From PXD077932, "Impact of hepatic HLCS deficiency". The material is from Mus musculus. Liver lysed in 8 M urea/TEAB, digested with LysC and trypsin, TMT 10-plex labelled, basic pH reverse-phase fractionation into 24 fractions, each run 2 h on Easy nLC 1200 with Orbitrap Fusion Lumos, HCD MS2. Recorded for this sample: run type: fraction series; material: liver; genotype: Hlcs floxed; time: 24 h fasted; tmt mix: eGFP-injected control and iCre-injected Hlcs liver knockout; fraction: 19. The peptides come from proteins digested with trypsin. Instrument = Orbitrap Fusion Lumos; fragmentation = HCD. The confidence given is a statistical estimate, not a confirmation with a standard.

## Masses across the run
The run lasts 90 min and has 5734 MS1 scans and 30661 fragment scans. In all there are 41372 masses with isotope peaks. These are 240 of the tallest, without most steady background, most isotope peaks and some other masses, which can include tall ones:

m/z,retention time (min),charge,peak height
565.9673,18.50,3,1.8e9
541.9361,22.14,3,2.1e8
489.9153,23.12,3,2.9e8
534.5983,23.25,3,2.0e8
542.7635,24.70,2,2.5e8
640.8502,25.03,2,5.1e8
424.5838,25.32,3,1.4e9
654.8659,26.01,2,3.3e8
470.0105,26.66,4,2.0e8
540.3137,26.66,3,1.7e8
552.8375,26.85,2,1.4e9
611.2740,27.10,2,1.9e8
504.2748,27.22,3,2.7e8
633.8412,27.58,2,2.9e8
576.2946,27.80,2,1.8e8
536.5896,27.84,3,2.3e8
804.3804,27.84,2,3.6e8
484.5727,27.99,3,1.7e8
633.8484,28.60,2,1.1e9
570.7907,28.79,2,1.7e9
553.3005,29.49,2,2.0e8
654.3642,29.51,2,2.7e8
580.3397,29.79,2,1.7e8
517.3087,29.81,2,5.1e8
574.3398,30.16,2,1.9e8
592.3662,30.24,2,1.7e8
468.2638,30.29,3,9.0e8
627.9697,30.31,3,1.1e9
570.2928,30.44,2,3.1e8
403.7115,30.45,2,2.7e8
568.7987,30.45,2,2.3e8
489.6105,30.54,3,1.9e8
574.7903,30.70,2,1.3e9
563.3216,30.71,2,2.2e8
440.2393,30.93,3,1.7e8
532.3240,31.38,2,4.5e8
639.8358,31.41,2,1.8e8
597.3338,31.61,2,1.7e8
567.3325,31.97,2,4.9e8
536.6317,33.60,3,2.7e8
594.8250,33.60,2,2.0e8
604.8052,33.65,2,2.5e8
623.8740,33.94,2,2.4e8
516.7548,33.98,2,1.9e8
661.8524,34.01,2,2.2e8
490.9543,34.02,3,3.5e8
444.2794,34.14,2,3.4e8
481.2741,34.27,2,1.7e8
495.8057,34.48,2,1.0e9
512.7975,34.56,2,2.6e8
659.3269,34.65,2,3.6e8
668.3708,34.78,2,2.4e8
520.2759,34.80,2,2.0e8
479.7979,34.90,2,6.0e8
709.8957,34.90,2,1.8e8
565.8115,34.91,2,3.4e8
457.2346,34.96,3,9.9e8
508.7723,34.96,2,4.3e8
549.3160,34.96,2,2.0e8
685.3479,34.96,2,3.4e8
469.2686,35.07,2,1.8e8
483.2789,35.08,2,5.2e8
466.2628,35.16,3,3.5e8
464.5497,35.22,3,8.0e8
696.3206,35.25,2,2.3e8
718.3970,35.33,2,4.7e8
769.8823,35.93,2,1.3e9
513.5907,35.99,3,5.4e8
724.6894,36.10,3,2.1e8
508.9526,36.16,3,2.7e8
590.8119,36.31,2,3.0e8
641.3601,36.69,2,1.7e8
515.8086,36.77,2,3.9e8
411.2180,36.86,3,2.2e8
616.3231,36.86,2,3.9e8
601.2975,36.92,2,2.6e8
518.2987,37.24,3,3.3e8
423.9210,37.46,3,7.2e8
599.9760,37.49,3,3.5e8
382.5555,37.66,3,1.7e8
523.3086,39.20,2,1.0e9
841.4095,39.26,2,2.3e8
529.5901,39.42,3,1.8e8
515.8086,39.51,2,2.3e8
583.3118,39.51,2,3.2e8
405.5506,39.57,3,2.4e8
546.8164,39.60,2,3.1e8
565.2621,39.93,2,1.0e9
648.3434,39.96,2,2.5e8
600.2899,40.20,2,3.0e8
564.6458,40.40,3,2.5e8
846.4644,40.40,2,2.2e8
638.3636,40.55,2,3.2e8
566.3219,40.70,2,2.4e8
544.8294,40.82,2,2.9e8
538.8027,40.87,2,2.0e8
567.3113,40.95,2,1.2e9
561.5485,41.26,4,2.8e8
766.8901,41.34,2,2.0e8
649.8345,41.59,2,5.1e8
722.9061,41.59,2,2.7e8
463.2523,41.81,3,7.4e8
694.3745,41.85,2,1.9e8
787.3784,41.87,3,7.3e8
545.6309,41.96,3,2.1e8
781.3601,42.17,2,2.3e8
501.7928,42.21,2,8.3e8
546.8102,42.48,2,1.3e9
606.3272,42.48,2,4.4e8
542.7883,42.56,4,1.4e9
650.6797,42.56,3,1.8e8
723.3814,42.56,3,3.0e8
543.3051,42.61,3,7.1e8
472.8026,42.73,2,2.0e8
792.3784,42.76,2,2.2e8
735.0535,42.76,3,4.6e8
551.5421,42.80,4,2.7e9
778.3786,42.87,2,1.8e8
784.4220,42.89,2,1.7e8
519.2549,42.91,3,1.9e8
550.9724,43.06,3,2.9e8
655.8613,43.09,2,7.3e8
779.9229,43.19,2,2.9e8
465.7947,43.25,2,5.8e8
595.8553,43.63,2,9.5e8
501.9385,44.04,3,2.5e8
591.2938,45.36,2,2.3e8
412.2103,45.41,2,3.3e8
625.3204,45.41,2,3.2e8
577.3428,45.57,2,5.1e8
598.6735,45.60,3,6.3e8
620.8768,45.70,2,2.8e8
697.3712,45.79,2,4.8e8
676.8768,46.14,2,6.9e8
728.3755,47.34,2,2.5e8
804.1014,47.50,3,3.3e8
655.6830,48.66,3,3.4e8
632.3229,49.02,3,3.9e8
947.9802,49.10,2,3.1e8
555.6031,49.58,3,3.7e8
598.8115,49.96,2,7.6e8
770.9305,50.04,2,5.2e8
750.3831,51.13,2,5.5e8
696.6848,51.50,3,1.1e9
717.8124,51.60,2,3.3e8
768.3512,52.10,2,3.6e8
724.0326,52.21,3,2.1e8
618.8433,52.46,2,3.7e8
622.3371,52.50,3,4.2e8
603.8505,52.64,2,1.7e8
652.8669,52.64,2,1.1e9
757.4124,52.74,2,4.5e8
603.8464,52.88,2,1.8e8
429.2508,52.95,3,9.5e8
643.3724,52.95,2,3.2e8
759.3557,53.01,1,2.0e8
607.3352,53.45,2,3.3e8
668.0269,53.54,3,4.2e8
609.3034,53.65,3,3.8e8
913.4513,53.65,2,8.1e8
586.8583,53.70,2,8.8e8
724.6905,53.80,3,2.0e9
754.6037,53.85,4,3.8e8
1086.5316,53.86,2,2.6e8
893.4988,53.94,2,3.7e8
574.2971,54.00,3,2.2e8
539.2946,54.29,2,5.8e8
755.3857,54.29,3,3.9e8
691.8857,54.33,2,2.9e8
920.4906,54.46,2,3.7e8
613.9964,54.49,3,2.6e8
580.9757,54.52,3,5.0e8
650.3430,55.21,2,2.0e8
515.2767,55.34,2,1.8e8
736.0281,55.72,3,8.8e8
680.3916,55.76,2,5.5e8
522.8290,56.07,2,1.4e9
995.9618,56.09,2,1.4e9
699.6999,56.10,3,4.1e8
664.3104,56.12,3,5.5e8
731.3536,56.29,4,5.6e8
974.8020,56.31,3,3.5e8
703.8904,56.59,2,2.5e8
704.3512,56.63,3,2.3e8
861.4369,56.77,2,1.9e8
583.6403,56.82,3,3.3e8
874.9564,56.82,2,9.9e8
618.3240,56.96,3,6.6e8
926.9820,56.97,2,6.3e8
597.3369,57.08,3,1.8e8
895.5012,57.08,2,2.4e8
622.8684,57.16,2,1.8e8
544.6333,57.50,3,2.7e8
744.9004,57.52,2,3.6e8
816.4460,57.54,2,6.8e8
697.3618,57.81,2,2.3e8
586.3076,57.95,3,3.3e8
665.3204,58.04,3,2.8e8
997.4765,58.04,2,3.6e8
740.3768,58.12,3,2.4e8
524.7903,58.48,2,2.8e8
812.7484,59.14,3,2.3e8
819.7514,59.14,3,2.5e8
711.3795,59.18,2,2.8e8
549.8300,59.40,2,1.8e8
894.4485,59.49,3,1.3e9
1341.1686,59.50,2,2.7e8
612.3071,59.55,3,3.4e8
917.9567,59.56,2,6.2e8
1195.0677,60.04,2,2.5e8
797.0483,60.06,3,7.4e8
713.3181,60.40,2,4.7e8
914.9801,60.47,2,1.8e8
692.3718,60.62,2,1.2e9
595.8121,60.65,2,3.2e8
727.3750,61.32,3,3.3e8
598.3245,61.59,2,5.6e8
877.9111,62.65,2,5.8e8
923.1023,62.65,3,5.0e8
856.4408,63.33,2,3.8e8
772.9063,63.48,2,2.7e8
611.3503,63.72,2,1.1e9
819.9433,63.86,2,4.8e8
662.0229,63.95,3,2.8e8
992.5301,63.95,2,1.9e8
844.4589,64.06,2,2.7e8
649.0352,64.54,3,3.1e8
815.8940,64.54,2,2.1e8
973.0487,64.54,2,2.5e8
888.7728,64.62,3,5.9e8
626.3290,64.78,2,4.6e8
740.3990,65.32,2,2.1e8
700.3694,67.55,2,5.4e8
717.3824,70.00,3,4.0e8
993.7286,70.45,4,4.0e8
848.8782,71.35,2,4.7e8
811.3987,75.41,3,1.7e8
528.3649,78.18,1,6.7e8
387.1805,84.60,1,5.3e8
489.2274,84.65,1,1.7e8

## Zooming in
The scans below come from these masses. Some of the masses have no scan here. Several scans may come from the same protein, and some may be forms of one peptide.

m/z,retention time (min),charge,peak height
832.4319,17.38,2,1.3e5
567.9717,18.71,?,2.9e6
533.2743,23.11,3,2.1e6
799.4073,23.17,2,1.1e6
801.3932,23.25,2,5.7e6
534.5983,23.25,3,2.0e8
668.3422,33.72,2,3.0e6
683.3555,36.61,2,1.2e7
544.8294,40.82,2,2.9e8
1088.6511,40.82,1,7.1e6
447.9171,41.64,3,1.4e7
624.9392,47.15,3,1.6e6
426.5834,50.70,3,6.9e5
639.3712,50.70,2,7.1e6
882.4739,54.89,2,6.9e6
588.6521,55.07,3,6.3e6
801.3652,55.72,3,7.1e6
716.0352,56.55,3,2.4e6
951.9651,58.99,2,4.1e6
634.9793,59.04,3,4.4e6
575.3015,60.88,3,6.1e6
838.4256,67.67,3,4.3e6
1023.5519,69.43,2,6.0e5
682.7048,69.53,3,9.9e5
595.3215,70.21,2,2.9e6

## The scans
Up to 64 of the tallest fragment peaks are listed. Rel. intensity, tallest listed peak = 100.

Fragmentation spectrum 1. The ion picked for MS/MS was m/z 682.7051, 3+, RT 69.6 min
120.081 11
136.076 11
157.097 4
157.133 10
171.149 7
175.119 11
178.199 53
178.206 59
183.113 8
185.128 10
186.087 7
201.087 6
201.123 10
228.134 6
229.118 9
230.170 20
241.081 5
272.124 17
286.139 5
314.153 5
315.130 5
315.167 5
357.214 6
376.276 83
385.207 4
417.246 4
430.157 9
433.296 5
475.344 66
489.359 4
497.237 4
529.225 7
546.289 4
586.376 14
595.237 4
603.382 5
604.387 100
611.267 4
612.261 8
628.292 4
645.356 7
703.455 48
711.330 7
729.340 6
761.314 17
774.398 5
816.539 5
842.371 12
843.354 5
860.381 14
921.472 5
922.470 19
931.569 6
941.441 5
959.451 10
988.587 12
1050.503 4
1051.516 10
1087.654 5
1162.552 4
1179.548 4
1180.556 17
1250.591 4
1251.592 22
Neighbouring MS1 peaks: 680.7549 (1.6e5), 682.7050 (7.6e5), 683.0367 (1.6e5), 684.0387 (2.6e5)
Peak assignments: 157.097 is int. VG, 183.113 is int. SI-H2O, 186.087 is int. NA, 201.087 is int. AE, 201.123 is int. SI, 228.134 is int. IN, 229.118 is int. DL, 230.170 is intact tag, 272.124 is int. VGD, 286.139 is int. GDL, 314.153 is b3-H2O+, 315.130 is int. NAE, 315.167 is int. SIN, 376.276 is y1+, 385.207 is int. VGDL, 430.157 is int. NAED, 475.344 is y2+, 586.376 is y3-H2O+, 604.387 is y3+, 703.455 is y4+, 761.314 is b7+, 816.539 is y5+, 842.371 is b8-H2O+, 843.354 is b8-NH3+, 860.381 is b8+, 931.569 is y6+, 941.441 is b9-H2O+, 959.451 is b9+, 988.587 is y7+, 1087.654 is y8+
Suggested sequence: MSINAEDVVVGDLVEVK(+229.16) (confidence 99%)
From: Sodium/potassium-transporting ATPase subunit alpha-1 (Atp1a1, Q8VDN2)

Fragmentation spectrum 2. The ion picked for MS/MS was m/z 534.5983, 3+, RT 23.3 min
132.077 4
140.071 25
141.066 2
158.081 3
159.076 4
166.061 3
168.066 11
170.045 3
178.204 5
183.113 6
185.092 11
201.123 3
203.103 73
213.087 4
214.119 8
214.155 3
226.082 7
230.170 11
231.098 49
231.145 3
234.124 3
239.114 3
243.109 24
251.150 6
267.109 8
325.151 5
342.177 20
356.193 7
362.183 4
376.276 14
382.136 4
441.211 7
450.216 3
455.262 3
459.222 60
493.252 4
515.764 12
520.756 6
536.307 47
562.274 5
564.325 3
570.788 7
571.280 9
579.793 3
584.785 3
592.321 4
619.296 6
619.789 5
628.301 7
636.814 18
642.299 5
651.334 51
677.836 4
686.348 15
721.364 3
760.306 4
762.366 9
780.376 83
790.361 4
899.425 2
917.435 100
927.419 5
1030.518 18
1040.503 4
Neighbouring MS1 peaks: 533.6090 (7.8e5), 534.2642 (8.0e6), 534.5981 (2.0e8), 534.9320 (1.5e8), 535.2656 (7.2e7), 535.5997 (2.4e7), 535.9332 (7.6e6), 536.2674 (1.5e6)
Peak assignments: 203.103 is a2+, 213.087 is b2-H2O+, 214.119 is int. VN, 230.170 is intact tag, 231.098 is b2+, 239.114 is int. HE-CO, 243.109 is int. NQ, 251.150 is int. IH, 267.109 is int. HE, 342.177 is int. VNQ, 356.193 is int. NQI, 376.276 is y1+, 382.136 is int. HED, 450.216 is y5-H2O++, 455.262 is int. VNQI, 459.222 is y5++, 493.252 is int. NQIH, 515.764 is y6++, 536.307 is y2+, 570.788 is y7-H2O++, 571.280 is y7-NH3++, 579.793 is y7++, 628.301 is y8-NH3++, 636.814 is y8++, 651.334 is y3+, 677.836 is y9-NH3++, 686.348 is y9++, 762.366 is y4-H2O+, 780.376 is y4+, 899.425 is y5-H2O+, 917.435 is y5+, 1030.518 is y6+
Suggested sequence: TEVNQIHEDC(+57.02)K(+229.16) (confidence 99%)
From: Alanine--glyoxylate aminotransferase 2, mitochondrial (Agxt2, Q3UEG6)

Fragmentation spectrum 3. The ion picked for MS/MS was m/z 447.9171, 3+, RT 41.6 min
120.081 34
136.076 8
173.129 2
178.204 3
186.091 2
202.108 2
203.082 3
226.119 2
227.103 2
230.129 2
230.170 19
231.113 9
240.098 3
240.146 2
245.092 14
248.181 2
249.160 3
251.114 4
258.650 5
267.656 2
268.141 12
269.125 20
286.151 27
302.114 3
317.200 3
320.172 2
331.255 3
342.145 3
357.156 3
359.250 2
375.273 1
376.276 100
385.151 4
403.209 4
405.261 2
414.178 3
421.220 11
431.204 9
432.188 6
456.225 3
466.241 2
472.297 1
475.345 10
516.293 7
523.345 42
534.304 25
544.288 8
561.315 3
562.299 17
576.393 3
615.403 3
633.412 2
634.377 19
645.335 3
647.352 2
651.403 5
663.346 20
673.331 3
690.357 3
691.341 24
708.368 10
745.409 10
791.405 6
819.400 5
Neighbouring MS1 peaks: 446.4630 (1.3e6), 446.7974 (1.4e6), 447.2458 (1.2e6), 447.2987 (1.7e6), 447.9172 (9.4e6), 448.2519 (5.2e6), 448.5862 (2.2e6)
Peak assignments: 120.081 is immonium F, 136.076 is immonium Y, 230.170 is intact tag, 268.141 is b2-H2O+, 269.125 is b2-NH3+, 286.151 is b2+, 320.172 is int. RY, 359.250 is y1-NH3+, 376.276 is y1+, 421.220 is a3+, 431.204 is b3-H2O+, 432.188 is b3-NH3+, 523.345 is y2+, 534.304 is a4+, 544.288 is b4-H2O+, 562.299 is b4+, 634.377 is y3-NH3+, 651.403 is y3+, 663.346 is a5+, 673.331 is b5-H2O+, 691.341 is b5+, 791.405 is a6+, 819.400 is b6+
Suggested sequence: ERYIEQFK(+229.16) (confidence 99%)
From: Alanine--glyoxylate aminotransferase 2, mitochondrial (Agxt2, Q3UEG6)

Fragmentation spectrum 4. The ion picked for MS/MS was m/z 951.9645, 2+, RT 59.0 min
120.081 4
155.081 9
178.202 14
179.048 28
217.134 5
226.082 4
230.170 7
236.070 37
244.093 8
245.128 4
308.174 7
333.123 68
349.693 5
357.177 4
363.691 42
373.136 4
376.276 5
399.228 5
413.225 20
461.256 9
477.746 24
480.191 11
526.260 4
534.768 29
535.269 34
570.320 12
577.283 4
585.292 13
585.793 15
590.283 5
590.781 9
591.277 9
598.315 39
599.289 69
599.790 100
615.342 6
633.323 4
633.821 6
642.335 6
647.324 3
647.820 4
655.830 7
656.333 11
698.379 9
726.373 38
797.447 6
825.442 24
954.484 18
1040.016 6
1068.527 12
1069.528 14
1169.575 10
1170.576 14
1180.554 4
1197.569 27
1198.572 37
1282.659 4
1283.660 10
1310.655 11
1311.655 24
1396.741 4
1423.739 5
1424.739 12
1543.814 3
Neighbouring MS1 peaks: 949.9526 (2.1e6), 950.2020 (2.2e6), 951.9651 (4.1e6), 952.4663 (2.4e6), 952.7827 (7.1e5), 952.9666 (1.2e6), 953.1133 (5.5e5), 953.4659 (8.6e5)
Peak assignments: 120.081 is immonium F, 155.081 is int. PG, 179.048 is y1+, 217.134 is int. FP-CO, 226.082 is int. EN-H2O, 230.170 is intact tag, 236.070 is y2+, 244.093 is int. EN, 245.128 is int. FP, 333.123 is y3+, 357.177 is int. QVE, 373.136 is int. ENE, 461.256 is b3+, 477.746 is b7++, 480.191 is y4+, 526.260 is b8-NH3++, 534.768 is b8++, 535.269 is b8++ iso1, 570.320 is a4+, 590.283 is b9-H2O++, 590.781 is b9-NH3++, 591.277 is b9-NH3++ iso1, 598.315 is b4+, 599.289 is b9++, 599.790 is b9++ iso1, 647.324 is b10-NH3++, 647.820 is b10-NH3++ iso1, 655.830 is b10++, 656.333 is b10++ iso1, 698.379 is a5+, 726.373 is b5+, 797.447 is a6+, 825.442 is b6+, 954.484 is b7+, 1068.527 is b8+, 1069.528 is b8+ iso1, 1169.575 is a9+, 1170.576 is a9+ iso1, 1180.554 is b9-NH3+, 1197.569 is b9+, 1198.572 is b9+ iso1, 1282.659 is a10+, 1310.655 is b10+, 1423.739 is b11+
Suggested sequence: (+229.16)-GSSHQVENEILFPGC(+57.02) (confidence 99%)
From: SEC14-like protein 4 (Sec14l4, Q8R0F9)

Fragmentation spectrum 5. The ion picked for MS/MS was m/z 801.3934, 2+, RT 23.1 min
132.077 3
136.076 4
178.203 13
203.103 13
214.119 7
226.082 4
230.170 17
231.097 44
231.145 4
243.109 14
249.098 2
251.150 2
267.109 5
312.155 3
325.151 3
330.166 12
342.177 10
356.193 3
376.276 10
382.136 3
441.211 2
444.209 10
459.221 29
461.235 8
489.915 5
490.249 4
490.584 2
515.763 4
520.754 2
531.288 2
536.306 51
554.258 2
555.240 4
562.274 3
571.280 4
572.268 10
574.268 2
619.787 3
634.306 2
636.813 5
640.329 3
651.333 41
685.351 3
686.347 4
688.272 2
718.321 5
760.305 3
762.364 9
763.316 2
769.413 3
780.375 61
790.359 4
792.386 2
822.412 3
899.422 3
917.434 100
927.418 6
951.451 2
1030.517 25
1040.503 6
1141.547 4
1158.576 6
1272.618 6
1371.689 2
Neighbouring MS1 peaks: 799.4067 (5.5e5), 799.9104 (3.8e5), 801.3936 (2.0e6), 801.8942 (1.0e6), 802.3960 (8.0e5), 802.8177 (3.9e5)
Same neutral mass as scan 2, at another charge and at about the same time. The peaks in common include that scan's y3+, y4+, y5+, y5++, y6+, y6++, y8++ and y9++.
Peak assignments: 203.103 is a2+, 214.119 is int. VN, 230.170 is intact tag, 231.097 is b2+, 243.109 is int. NQ, 249.098 is int. HE-H2O, 251.150 is int. IH, 267.109 is int. HE, 312.155 is b3-H2O+, 330.166 is b3+, 342.177 is int. VNQ, 356.193 is int. NQI, 376.276 is y1+, 382.136 is int. HED, 444.209 is b4+, 459.221 is y5++, 515.763 is y6++, 536.306 is y2+, 554.258 is b5-H2O+, 555.240 is b5-NH3+, 571.280 is y7-NH3++, 572.268 is b5+, 634.306 is y3-NH3+, 636.813 is y8++, 651.333 is y3+, 685.351 is b6+, 686.347 is y9++, 762.364 is y4-H2O+, 780.375 is y4+, 792.386 is parent-H2O++, 822.412 is b7+, 899.422 is y5-H2O+, 917.434 is y5+, 951.451 is b8+, 1030.517 is y6+, 1141.547 is y7-NH3+, 1158.576 is y7+, 1272.618 is y8+, 1371.689 is y9+
Suggested sequence: TEVNQIHEDC(+57.02)K(+229.16) (confidence 99%)
From: Alanine--glyoxylate aminotransferase 2, mitochondrial (Agxt2, Q3UEG6)

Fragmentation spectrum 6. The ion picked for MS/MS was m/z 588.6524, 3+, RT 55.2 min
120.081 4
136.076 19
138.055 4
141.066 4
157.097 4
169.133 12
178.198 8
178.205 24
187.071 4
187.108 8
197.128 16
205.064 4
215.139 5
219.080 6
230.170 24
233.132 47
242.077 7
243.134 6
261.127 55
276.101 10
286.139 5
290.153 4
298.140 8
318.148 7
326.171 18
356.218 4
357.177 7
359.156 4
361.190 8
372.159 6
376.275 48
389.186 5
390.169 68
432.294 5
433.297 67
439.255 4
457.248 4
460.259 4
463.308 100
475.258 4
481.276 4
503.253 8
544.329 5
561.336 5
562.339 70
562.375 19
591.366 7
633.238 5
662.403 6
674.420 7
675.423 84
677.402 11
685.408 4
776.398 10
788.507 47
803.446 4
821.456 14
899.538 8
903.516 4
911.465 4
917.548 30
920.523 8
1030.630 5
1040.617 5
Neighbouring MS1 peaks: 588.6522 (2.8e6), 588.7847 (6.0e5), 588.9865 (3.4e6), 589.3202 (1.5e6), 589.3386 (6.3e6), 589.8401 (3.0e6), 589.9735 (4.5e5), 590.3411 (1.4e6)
Peak assignments: 187.071 is b2+, 230.170 is intact tag, 276.101 is int. AM(+15.99)G, 286.139 is int. DIG, 318.148 is int. VAM(+15.99), 357.177 is b4+, 359.156 is int. VGSD, 376.275 is y1+, 389.186 is int. AM(+15.99)GI, 463.308 is y2+, 562.375 is y3+, 677.402 is y4+, 803.446 is y6-H2O+, 821.456 is y6+, 920.523 is y7+
Suggested sequence: ADIGVAM(+15.99)GIVGSDVSK(+229.16) (confidence 99%)
From: Sodium/potassium-transporting ATPase subunit alpha-1 (Atp1a1, Q8VDN2)

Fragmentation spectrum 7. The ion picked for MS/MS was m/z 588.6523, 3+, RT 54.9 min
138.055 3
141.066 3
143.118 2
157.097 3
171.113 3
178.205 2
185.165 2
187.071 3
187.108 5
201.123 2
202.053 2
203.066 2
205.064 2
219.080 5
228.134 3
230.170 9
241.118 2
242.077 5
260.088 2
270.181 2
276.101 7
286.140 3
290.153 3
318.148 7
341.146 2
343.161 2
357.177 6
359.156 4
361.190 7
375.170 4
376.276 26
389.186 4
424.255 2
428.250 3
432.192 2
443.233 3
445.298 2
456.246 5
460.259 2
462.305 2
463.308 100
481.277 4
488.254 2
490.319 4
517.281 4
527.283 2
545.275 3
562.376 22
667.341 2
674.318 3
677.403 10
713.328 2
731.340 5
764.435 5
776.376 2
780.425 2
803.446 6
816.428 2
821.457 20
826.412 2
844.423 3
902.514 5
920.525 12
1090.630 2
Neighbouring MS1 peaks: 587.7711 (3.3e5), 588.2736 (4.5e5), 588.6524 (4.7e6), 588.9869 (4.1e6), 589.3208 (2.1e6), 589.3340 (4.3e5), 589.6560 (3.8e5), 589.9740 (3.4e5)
Same precursor as scan 6 and at about the same time. Recurring here: that scan's b2+, b4+, y1+, y2+, y3+, y4+, y6+ and y7+.
Peak assignments: 143.118 is int. IG-CO, 157.097 is int. GV, 171.113 is int. IG, 187.071 is b2+, 187.108 is int. VS, 203.066 is int. SD, 205.064 is int. M(+15.99)G, 219.080 is int. AM(+15.99), 228.134 is int. GVA, 230.170 is intact tag, 242.077 is int. GSD-H2O, 260.088 is int. GSD, 270.181 is int. IGV, 276.101 is int. AM(+15.99)G, 286.140 is int. DIG, 318.148 is int. VAM(+15.99), 357.177 is b4+, 359.156 is int. VGSD, 375.170 is int. GVAM(+15.99), 376.276 is y1+, 389.186 is int. AM(+15.99)GI, 428.250 is a5+, 445.298 is y2-H2O+, 456.246 is b5+, 463.308 is y2+, 527.283 is b6+, 562.376 is y3+, 667.341 is b8-CH4SO+, 674.318 is b7+, 677.403 is y4+, 713.328 is b8-H2O+, 731.340 is b8+, 764.435 is y5+, 780.425 is b9-CH4SO+, 803.446 is y6-H2O+, 816.428 is a9+, 821.457 is y6+, 826.412 is b9-H2O+, 844.423 is b9+, 902.514 is y7-H2O+, 920.525 is y7+, 1090.630 is y9+
Suggested sequence: ADIGVAM(+15.99)GIVGSDVSK(+229.16) (confidence 99%)
From: Sodium/potassium-transporting ATPase subunit alpha-1 (Atp1a1, Q8VDN2)

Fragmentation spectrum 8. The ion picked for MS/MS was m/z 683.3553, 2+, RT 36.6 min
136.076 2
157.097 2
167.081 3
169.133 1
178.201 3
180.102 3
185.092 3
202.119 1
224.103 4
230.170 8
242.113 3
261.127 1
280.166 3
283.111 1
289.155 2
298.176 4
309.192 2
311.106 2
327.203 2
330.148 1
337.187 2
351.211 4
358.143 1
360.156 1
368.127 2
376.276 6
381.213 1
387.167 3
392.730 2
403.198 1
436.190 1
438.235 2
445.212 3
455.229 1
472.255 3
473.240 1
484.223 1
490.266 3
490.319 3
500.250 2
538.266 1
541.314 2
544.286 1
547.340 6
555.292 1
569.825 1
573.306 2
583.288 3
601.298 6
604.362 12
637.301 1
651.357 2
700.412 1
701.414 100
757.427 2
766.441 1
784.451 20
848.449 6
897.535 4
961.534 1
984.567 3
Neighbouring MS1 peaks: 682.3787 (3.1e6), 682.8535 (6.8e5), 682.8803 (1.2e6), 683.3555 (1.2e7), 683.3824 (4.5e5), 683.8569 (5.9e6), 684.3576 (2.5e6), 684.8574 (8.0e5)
Peak assignments: 136.076 is immonium Y, 157.097 is int. PS-CO, 167.081 is int. PS-H2O, 185.092 is int. PS, 224.103 is int. GPS-H2O, 230.170 is intact tag, 242.113 is int. GPS, 261.127 is int. LM(+15.99), 280.166 is int. PSL-H2O, 298.176 is int. PSL, 351.211 is y5++, 376.276 is y1+, 387.167 is b4-H2O+, 445.212 is int. PSLM(+15.99), 490.319 is y2+, 500.250 is b5-H2O+, 547.340 is y3+, 601.298 is b6-CH4SO+, 604.362 is y4+, 651.357 is parent-CH4SO++, 701.414 is y5+, 784.451 is y6-CH4SO+, 848.449 is y6+, 897.535 is y7-CH4SO+, 961.534 is y7+, 984.567 is y8-CH4SO+
Suggested sequence: YGPSLM(+15.99)PGGNK(+229.16) (confidence 99%)
From: 6-phosphogluconate dehydrogenase, decarboxylating (Pgd, Q9DCD0)

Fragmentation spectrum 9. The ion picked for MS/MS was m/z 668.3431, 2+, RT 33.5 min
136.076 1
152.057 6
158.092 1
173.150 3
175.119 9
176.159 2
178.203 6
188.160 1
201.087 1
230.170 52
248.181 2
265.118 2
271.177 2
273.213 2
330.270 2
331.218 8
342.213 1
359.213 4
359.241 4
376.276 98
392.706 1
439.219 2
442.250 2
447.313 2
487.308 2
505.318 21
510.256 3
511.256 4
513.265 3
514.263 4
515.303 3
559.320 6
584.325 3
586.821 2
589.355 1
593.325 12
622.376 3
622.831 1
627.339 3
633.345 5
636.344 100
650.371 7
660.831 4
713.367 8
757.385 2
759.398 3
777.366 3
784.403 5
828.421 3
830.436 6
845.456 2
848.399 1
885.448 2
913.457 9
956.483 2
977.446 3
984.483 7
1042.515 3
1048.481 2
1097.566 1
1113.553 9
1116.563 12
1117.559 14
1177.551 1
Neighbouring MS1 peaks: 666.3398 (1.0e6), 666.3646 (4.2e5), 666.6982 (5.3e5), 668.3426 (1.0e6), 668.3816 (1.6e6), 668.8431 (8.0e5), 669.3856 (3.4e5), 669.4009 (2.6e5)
Peak assignments: 158.092 is y1-NH3+, 175.119 is y1+, 230.170 is intact tag, 271.177 is y2-NH3+, 331.218 is a1+, 342.213 is y3-NH3+, 359.213 is b1+, 359.241 is y3+, 442.250 is b2-CH4SO+, 559.320 is y5+, 584.325 is b4-CH4SO+, 636.344 is parent-CH4SO++, 713.367 is b5-CH4SO+, 759.398 is y7+, 777.366 is b5+, 784.403 is b6-CH4SO+, 830.436 is y8+, 848.399 is b6+, 977.446 is b7+, 984.483 is b8-CH4SO+, 1048.481 is b8+, 1097.566 is b9-CH4SO+
Suggested sequence: (+229.16)-EM(+15.99)AAEAEALR (confidence 90%)
From: Bis(5'-adenosyl)-triphosphatase (Fhit, O89106)

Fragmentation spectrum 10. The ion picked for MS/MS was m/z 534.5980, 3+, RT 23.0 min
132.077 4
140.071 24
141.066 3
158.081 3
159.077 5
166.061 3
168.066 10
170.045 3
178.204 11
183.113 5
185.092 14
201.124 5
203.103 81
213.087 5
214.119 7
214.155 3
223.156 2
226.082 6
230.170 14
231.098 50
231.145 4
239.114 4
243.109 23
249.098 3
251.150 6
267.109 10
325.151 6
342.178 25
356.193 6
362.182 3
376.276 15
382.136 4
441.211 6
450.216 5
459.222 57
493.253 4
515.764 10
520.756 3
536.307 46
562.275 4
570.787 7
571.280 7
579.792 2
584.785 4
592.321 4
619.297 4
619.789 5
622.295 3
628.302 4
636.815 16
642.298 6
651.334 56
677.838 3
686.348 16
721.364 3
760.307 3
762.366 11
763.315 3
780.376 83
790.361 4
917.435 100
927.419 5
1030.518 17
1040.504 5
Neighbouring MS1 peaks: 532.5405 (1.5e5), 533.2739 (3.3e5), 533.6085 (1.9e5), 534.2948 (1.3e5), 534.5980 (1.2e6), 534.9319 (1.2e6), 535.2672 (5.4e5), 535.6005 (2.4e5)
The same neutral mass as scan 5, in a different charge state and at about the same time. The peaks in common include scan 5's y3+, y4+, y5+, y5++, y6+, y6++, y8++ and y9++.
Peak assignments: 203.103 is a2+, 213.087 is b2-H2O+, 214.119 is int. VN, 223.156 is int. IH-CO, 230.170 is intact tag, 231.098 is b2+, 239.114 is int. HE-CO, 243.109 is int. NQ, 249.098 is int. HE-H2O, 251.150 is int. IH, 267.109 is int. HE, 342.178 is int. VNQ, 356.193 is int. NQI, 376.276 is y1+, 382.136 is int. HED, 450.216 is y5-H2O++, 459.222 is y5++, 493.253 is int. NQIH, 515.764 is y6++, 536.307 is y2+, 570.787 is y7-H2O++, 571.280 is y7-NH3++, 579.792 is y7++, 628.302 is y8-NH3++, 636.815 is y8++, 651.334 is y3+, 677.838 is y9-NH3++, 686.348 is y9++, 762.366 is y4-H2O+, 780.376 is y4+, 917.435 is y5+, 1030.518 is y6+
Suggested sequence: TEVNQIHEDC(+57.02)K(+229.16) (confidence 99%)
From: Alanine--glyoxylate aminotransferase 2, mitochondrial (Agxt2, Q3UEG6)

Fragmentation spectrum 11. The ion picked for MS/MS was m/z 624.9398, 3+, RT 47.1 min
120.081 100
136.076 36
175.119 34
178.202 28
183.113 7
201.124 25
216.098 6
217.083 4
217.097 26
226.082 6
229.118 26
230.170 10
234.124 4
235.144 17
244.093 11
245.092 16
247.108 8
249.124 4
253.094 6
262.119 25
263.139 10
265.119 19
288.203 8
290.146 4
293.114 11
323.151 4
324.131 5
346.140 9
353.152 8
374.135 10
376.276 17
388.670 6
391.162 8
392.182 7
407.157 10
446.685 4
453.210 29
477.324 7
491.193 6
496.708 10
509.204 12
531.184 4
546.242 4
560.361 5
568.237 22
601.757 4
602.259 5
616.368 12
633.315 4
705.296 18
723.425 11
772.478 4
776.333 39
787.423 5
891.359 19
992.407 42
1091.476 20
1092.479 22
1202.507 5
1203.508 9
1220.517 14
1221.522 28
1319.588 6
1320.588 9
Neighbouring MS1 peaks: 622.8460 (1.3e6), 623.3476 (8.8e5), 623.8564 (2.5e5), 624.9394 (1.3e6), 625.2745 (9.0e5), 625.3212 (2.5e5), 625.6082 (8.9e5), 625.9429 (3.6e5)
Peak assignments: 120.081 is immonium F, 136.076 is immonium Y, 175.119 is y1+, 183.113 is int. VT-H2O, 201.124 is int. VT, 216.098 is int. NE-CO, 217.083 is int. TD, 226.082 is int. NE-H2O, 229.118 is int. VE, 234.124 is a2+, 235.144 is int. YV-CO, 244.093 is int. NE, 245.092 is b2-NH3+, 253.094 is int. HD, 262.119 is b2+, 263.139 is int. YV, 265.119 is int. EY-CO, 290.146 is y2+, 293.114 is int. EY, 324.131 is int. DAH, 353.152 is y5++, 374.135 is b3-NH3+, 388.670 is y6++, 391.162 is b3+, 392.182 is int. EYV, 407.157 is int. NEY, 453.210 is y3+, 496.708 is y8++, 531.184 is int. HDYD, 546.242 is y9++, 568.237 is y4+, 601.757 is y10-H2O++, 602.259 is y10-H2O++ iso1, 705.296 is y5+, 776.333 is y6+, 891.359 is y7+, 992.407 is y8+, 1091.476 is y9+, 1092.479 is y9+ iso1, 1202.507 is y10-H2O+, 1220.517 is y10+, 1319.588 is y11+, 1320.588 is y11+ iso1
Suggested sequence: FNEYVEVTDAHDYDR (confidence 99%)
From: Phosphatase and actin regulator 4 (Phactr4, Q501J7)

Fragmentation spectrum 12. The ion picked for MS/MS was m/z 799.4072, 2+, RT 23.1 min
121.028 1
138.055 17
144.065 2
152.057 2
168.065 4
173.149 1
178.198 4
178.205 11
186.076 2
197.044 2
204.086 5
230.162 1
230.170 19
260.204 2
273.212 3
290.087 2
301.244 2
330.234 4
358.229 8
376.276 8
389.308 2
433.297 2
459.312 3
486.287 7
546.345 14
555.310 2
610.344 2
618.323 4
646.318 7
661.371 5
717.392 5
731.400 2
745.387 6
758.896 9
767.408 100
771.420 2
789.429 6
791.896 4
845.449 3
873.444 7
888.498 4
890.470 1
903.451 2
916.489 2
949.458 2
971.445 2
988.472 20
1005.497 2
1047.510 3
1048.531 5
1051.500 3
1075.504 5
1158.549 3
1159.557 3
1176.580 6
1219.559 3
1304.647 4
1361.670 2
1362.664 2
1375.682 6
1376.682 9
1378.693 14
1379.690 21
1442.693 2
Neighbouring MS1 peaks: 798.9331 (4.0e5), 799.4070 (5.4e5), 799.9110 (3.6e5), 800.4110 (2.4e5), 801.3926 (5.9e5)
Peak assignments: 230.170 is intact tag, 330.234 is a1+, 358.229 is b1+, 376.276 is y1+, 459.312 is y2-CH4SO+, 486.287 is b2+, 546.345 is y3-CH4SO+, 610.344 is y3+, 618.323 is a3+, 646.318 is b3+, 661.371 is y4-CH4SO+, 717.392 is a4+, 745.387 is b4+, 767.408 is parent-CH4SO++, 789.429 is y5-CH4SO+, 845.449 is a5+, 873.444 is b5+, 888.498 is y6-CH4SO+, 971.445 is b6-NH3+, 988.472 is b6+, 1047.510 is a7+, 1048.531 is y7-CH4SO+, 1075.504 is b7+, 1158.549 is b8-CH4SO+, 1159.557 is b8-CH4SO+ iso1, 1176.580 is y8-CH4SO+
Suggested sequence: (+229.16)-QQC(+57.02)VQDSM(+15.99)K(+229.16) (confidence 99%)
From: E3 ubiquitin/ISG15 ligase TRIM25 (Trim25, Q61510)

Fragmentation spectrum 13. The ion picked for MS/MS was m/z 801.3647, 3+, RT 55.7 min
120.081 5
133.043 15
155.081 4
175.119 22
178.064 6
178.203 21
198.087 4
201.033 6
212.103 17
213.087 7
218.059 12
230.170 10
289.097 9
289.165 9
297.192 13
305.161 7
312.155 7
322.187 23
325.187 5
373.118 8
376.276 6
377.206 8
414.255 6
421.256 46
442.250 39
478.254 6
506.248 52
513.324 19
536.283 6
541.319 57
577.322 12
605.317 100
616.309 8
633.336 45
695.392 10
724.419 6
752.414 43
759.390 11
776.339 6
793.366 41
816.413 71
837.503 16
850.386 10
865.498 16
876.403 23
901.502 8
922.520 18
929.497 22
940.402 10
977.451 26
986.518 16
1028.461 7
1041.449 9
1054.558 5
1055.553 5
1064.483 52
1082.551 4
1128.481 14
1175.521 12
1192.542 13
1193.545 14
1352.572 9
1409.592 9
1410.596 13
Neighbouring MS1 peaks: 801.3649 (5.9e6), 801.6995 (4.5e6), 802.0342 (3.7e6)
Peak assignments: 120.081 is immonium F, 133.043 is immonium C(cam), 155.081 is int. PG, 175.119 is y1+, 212.103 is int. PGG, 213.087 is int. PD, 218.059 is int. GC(+57.02), 230.170 is intact tag, 289.097 is int. C(+57.02)Q, 305.161 is y2-NH3+, 312.155 is int. PDV, 322.187 is y2+, 325.187 is int. PGGI, 373.118 is int. C(+57.02)PD, 377.206 is b1+, 421.256 is y3+, 442.250 is b2-CH4SO+, 478.254 is a2+, 506.248 is b2+, 536.283 is y4+, 541.319 is b3-CH4SO+, 577.322 is a3+, 605.317 is b3+, 616.309 is y5-NH3+, 633.336 is y5+, 695.392 is b5-CH4SO+, 752.414 is b6-CH4SO+, 759.390 is b5+, 776.339 is y6-NH3+, 793.366 is y6+, 816.413 is b6+, 865.498 is b7-CH4SO+, 876.403 is y7-CH4SO+, 901.502 is a7+, 922.520 is b8-CH4SO+, 929.497 is b7+, 940.402 is y7+, 977.451 is y8-CH4SO+, 986.518 is b8+, 1041.449 is y8+, 1064.483 is y9-CH4SO+, 1082.551 is b9-CH4SO+, 1128.481 is y9+, 1192.542 is y10-CH4SO+, 1193.545 is y10-CH4SO+ iso1, 1352.572 is y11-CH4SO+, 1409.592 is y12-CH4SO+, 1410.596 is y12-CH4SO+ iso1
Suggested sequence: (+229.16)-M(+15.99)EVPGGIGC(+57.02)QSTM(+15.99)C(+57.02)PDVFR (confidence 99%)
From: Alanine--glyoxylate aminotransferase 2, mitochondrial (Agxt2, Q3UEG6)

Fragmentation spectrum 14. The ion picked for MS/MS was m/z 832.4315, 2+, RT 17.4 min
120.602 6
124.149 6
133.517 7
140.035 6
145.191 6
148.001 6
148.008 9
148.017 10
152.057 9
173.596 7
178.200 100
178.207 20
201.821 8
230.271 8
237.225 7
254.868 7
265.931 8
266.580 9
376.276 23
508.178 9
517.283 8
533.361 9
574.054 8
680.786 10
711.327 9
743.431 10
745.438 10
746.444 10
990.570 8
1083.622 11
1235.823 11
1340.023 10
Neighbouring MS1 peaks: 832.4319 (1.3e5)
Peak assignments: no assignments
Suggested sequence: unidentified

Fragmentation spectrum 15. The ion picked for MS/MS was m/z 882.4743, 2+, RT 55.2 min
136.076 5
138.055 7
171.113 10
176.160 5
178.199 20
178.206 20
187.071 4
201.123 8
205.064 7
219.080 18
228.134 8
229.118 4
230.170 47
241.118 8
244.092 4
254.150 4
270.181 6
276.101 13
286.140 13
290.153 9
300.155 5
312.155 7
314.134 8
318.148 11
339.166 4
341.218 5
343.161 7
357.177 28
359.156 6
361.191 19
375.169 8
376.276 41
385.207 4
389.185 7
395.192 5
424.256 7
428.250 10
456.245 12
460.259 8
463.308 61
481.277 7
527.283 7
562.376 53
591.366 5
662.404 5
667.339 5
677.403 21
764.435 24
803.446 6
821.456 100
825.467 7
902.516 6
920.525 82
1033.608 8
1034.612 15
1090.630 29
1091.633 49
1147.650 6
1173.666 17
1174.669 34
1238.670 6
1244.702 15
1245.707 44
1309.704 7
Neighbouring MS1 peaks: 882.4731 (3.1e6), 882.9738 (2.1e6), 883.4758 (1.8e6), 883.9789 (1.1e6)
Same neutral mass as scan 7, in a different charge state and at about the same time. The peaks in common include that scan's y1+, y2+, y3+, y4+, y5+, y6+, y7+ and y9+.
Peak assignments: 171.113 is int. IG, 187.071 is b2+, 201.123 is int. DI-CO, 205.064 is int. M(+15.99)G, 219.080 is int. AM(+15.99), 228.134 is int. GVA, 229.118 is int. DI, 230.170 is intact tag, 270.181 is int. IGV, 276.101 is int. AM(+15.99)G, 286.140 is int. DIG, 300.155 is b3+, 318.148 is int. VAM(+15.99), 339.166 is b4-H2O+, 341.218 is int. IGVA, 357.177 is b4+, 359.156 is int. VGSD, 375.169 is int. GVAM(+15.99), 376.276 is y1+, 385.207 is int. DIGV, 389.185 is int. AM(+15.99)GI, 428.250 is a5+, 456.245 is b5+, 463.308 is y2+, 527.283 is b6+, 562.376 is y3+, 667.339 is b8-CH4SO+, 677.403 is y4+, 764.435 is y5+, 803.446 is y6-H2O+, 821.456 is y6+, 902.516 is y7-H2O+, 920.525 is y7+, 1033.608 is y8+, 1090.630 is y9+, 1173.666 is y10-CH4SO+, 1244.702 is y11-CH4SO+
Suggested sequence: ADIGVAM(+15.99)GIVGSDVSK(+229.16) (confidence 99%)
From: Sodium/potassium-transporting ATPase subunit alpha-1 (Atp1a1, Q8VDN2)

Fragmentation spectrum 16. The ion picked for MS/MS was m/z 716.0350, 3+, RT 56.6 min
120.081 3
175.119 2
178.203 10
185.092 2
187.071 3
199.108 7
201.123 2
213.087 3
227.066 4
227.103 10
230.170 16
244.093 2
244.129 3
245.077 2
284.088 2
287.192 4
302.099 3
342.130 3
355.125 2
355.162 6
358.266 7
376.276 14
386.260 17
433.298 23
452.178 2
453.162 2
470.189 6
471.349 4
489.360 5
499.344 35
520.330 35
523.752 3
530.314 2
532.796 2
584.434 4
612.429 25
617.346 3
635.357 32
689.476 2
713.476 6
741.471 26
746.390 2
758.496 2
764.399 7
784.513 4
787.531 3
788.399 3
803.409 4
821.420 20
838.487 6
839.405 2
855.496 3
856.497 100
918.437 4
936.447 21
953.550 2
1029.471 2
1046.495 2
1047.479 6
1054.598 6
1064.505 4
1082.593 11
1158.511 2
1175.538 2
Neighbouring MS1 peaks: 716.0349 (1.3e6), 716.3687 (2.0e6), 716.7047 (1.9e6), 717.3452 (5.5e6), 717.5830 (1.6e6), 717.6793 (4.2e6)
Peak assignments: 185.092 is int. DP-CO, 187.071 is int. GE, 199.108 is int. PE-CO, 213.087 is int. DP, 227.066 is int. ED-H2O, 227.103 is int. PE, 230.170 is intact tag, 244.093 is int. QD, 245.077 is int. ED, 284.088 is int. DGE-H2O, 287.192 is b1+, 302.099 is int. DGE, 342.130 is int. EDP, 355.162 is int. PEQ, 358.266 is a2+, 376.276 is y1+, 386.260 is b2+, 433.298 is y2+, 470.189 is int. DPEQ, 471.349 is a3+, 499.344 is b3+, 520.330 is y3+, 523.752 is y8-H2O++, 584.434 is a4+, 612.429 is b4+, 617.346 is y4-H2O+, 635.357 is y4+, 713.476 is a5+, 741.471 is b5+, 746.390 is y5-H2O+, 764.399 is y5+, 803.409 is y6-H2O+, 821.420 is y6+, 838.487 is b6-H2O+, 856.497 is b6+, 918.437 is y7-H2O+, 936.447 is y7+, 953.550 is b7+, 1046.495 is y8-H2O+, 1047.479 is y8-NH3+, 1054.598 is a8+, 1064.505 is y8+, 1082.593 is b8+, 1175.538 is y9-H2O+
Suggested sequence: (+229.16)-GVLLEDPEQDGEDSGK(+229.16) (confidence 99%)
From: Phosphatase and actin regulator 4 (Phactr4, Q501J7)

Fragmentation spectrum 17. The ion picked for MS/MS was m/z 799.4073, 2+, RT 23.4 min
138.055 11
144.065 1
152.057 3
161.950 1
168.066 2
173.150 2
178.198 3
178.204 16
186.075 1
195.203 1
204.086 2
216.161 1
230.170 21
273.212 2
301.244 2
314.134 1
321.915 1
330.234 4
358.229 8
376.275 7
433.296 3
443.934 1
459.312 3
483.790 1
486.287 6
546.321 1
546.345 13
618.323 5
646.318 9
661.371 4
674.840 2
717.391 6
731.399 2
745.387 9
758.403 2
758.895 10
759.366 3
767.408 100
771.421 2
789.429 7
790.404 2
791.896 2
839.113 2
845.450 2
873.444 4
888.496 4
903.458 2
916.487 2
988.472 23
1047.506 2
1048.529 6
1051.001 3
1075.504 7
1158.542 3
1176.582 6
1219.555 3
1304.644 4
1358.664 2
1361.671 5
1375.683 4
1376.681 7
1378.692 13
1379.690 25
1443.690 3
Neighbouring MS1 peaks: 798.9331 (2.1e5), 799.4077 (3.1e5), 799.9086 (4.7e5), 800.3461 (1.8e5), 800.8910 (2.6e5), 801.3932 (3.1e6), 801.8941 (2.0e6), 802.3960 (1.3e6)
Same precursor as scan 12 and at about the same time. The peaks in common include scan 12's b1+, b2+, b3+, b4+, b5+, b6+, b7+ and y1+.
Peak assignments: 230.170 is intact tag, 330.234 is a1+, 358.229 is b1+, 376.275 is y1+, 459.312 is y2-CH4SO+, 486.287 is b2+, 546.345 is y3-CH4SO+, 618.323 is a3+, 646.318 is b3+, 661.371 is y4-CH4SO+, 717.391 is a4+, 745.387 is b4+, 767.408 is parent-CH4SO++, 789.429 is y5-CH4SO+, 790.404 is parent-H2O++, 845.450 is a5+, 873.444 is b5+, 888.496 is y6-CH4SO+, 988.472 is b6+, 1047.506 is a7+, 1048.529 is y7-CH4SO+, 1075.504 is b7+, 1158.542 is b8-CH4SO+, 1176.582 is y8-CH4SO+
Suggested sequence: (+229.16)-QQC(+57.02)VQDSM(+15.99)K(+229.16) (confidence 99%)
From: E3 ubiquitin/ISG15 ligase TRIM25 (Trim25, Q61510)

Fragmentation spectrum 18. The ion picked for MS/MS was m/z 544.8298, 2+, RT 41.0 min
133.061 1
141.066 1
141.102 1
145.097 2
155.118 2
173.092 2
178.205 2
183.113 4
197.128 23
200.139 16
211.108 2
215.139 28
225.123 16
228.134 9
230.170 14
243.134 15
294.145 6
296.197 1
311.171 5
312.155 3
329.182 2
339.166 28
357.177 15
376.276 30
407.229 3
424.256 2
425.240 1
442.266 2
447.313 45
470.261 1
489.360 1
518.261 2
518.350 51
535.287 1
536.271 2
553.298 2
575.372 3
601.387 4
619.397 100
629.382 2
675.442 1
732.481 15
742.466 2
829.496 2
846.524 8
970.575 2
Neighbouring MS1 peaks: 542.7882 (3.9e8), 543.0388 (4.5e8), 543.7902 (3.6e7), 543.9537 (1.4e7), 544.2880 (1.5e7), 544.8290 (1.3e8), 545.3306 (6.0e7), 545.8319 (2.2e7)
Peak assignments: 145.097 is int. TA-CO, 173.092 is int. TA, 200.139 is int. LN-CO, 215.139 is a2+, 225.123 is b2-H2O+, 228.134 is int. LN, 230.170 is intact tag, 243.134 is b2+, 329.182 is a3+, 339.166 is b3-H2O+, 357.177 is b3+, 376.276 is y1+, 442.266 is a4+, 447.313 is y2+, 470.261 is b4+, 518.350 is y3+, 553.298 is b5-H2O+, 601.387 is y4-H2O+, 619.397 is y4+, 732.481 is y5+, 829.496 is y6-NH3+, 846.524 is y6+
Suggested sequence: ELNITAAK(+229.16) (confidence 99%)
From: Small ribosomal subunit protein eS7 (Rps7, P62082)

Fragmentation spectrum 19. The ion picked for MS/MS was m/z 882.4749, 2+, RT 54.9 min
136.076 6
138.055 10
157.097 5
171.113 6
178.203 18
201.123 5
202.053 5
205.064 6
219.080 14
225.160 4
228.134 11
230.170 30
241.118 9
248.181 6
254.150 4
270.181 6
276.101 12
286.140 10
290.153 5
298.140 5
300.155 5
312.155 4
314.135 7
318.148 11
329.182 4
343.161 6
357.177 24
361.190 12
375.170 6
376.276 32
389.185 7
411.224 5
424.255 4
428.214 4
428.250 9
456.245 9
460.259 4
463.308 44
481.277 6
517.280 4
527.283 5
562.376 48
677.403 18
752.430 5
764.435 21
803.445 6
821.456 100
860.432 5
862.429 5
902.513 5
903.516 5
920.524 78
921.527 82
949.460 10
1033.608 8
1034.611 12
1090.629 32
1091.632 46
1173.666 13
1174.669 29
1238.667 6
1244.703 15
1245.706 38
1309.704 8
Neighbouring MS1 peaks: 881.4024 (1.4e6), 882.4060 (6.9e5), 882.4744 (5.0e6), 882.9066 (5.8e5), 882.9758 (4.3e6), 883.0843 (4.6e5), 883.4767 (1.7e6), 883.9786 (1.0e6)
The same neutral mass as scan 6, at another charge and at about the same time. The peaks in common include that scan's b4+, y1+, y2+, y3+, y4+, y6+ and y7+.
Peak assignments: 157.097 is int. GV, 171.113 is int. IG, 205.064 is int. M(+15.99)G, 219.080 is int. AM(+15.99), 228.134 is int. GVA, 230.170 is intact tag, 270.181 is int. IGV, 276.101 is int. AM(+15.99)G, 286.140 is int. DIG, 300.155 is b3+, 318.148 is int. VAM(+15.99), 329.182 is a4+, 357.177 is b4+, 375.170 is int. GVAM(+15.99), 376.276 is y1+, 389.185 is int. AM(+15.99)GI, 428.250 is a5+, 456.245 is b5+, 463.308 is y2+, 527.283 is b6+, 562.376 is y3+, 677.403 is y4+, 764.435 is y5+, 803.445 is y6-H2O+, 821.456 is y6+, 902.513 is y7-H2O+, 903.516 is y7-H2O+ iso1, 920.524 is y7+, 921.527 is y7+ iso1, 1033.608 is y8+, 1090.629 is y9+, 1173.666 is y10-CH4SO+, 1244.703 is y11-CH4SO+
Suggested sequence: ADIGVAM(+15.99)GIVGSDVSK(+229.16) (confidence 99%)
From: Sodium/potassium-transporting ATPase subunit alpha-1 (Atp1a1, Q8VDN2)

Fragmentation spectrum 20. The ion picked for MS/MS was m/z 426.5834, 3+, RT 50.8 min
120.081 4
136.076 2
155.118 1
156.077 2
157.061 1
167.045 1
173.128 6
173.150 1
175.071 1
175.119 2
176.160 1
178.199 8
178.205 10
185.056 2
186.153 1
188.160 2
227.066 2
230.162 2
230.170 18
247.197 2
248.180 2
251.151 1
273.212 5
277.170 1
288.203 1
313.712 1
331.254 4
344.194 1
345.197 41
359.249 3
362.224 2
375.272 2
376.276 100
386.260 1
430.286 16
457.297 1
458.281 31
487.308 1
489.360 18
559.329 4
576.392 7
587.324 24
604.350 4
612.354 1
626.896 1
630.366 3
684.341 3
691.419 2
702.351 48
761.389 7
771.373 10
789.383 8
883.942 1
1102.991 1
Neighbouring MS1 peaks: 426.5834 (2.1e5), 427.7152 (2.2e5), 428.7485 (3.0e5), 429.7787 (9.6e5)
Peak assignments: 230.170 is intact tag, 345.197 is b1+, 359.249 is y1-NH3+, 376.276 is y1+, 430.286 is a2+, 458.281 is b2+, 489.360 is y2+, 559.329 is a3+, 576.392 is y3+, 587.324 is b3+, 684.341 is b4-H2O+, 691.419 is y4+, 702.351 is b4+, 761.389 is a5+, 771.373 is b5-H2O+, 789.383 is b5+
Suggested sequence: (+229.16)-DIEDSIK(+229.16) (confidence 99%)
From: Annexin A3 (Anxa3, O35639)

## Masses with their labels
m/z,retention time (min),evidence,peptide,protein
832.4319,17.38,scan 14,no label,-
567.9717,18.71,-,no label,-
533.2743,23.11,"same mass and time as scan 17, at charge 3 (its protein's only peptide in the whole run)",(+229.16)-QQC(+57.02)VQDSM(+15.99)K(+229.16),Trim25 (rests on one peptide)
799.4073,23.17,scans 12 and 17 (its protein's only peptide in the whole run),(+229.16)-QQC(+57.02)VQDSM(+15.99)K(+229.16),Trim25 (rests on one peptide)
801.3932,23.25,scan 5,TEVNQIHEDC(+57.02)K(+229.16),Agxt2
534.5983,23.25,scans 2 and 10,TEVNQIHEDC(+57.02)K(+229.16),Agxt2
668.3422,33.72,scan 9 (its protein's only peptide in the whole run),(+229.16)-EM(+15.99)AAEAEALR,Fhit (rests on one peptide)
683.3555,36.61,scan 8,YGPSLM(+15.99)PGGNK(+229.16),Pgd
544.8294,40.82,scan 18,ELNITAAK(+229.16),Rps7
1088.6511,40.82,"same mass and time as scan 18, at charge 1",ELNITAAK(+229.16),Rps7
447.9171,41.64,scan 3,ERYIEQFK(+229.16),Agxt2
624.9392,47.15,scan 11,FNEYVEVTDAHDYDR,Phactr4
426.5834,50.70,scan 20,(+229.16)-DIEDSIK(+229.16),Anxa3
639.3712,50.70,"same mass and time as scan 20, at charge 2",(+229.16)-DIEDSIK(+229.16),Anxa3
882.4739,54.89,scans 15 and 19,ADIGVAM(+15.99)GIVGSDVSK(+229.16),Atp1a1
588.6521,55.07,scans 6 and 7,ADIGVAM(+15.99)GIVGSDVSK(+229.16),Atp1a1
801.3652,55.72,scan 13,(+229.16)-M(+15.99)EVPGGIGC(+57.02)QSTM(+15.99)C(+57.02)PDVFR,Agxt2
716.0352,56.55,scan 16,(+229.16)-GVLLEDPEQDGEDSGK(+229.16),Phactr4
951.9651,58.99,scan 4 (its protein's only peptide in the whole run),(+229.16)-GSSHQVENEILFPGC(+57.02),Sec14l4 (rests on one peptide)
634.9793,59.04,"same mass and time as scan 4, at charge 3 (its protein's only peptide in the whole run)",(+229.16)-GSSHQVENEILFPGC(+57.02),Sec14l4 (rests on one peptide)
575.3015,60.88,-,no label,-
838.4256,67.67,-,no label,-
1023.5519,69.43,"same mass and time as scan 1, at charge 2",MSINAEDVVVGDLVEVK(+229.16),Atp1a1
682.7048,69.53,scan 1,MSINAEDVVVGDLVEVK(+229.16),Atp1a1
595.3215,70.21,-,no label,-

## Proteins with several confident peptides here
- Scans 1, 6, 7, 15 and 19: 2 peptides of Sodium/potassium-transporting ATPase subunit alpha-1 (Atp1a1, Q8VDN2). These scans cover residues 178-194 and 728-743 of its 1023 residues.
- Scans 2, 3, 5, 10 and 13: 3 peptides of Alanine--glyoxylate aminotransferase 2, mitochondrial (Agxt2, Q3UEG6). These scans cover residues 214-232, 262-269 and 454-464 of its 513 residues.
- Scans 11 and 16: 2 peptides of Phosphatase and actin regulator 4 (Phactr4, Q501J7). These scans cover residues 82-97 and 636-650 of its 694 residues.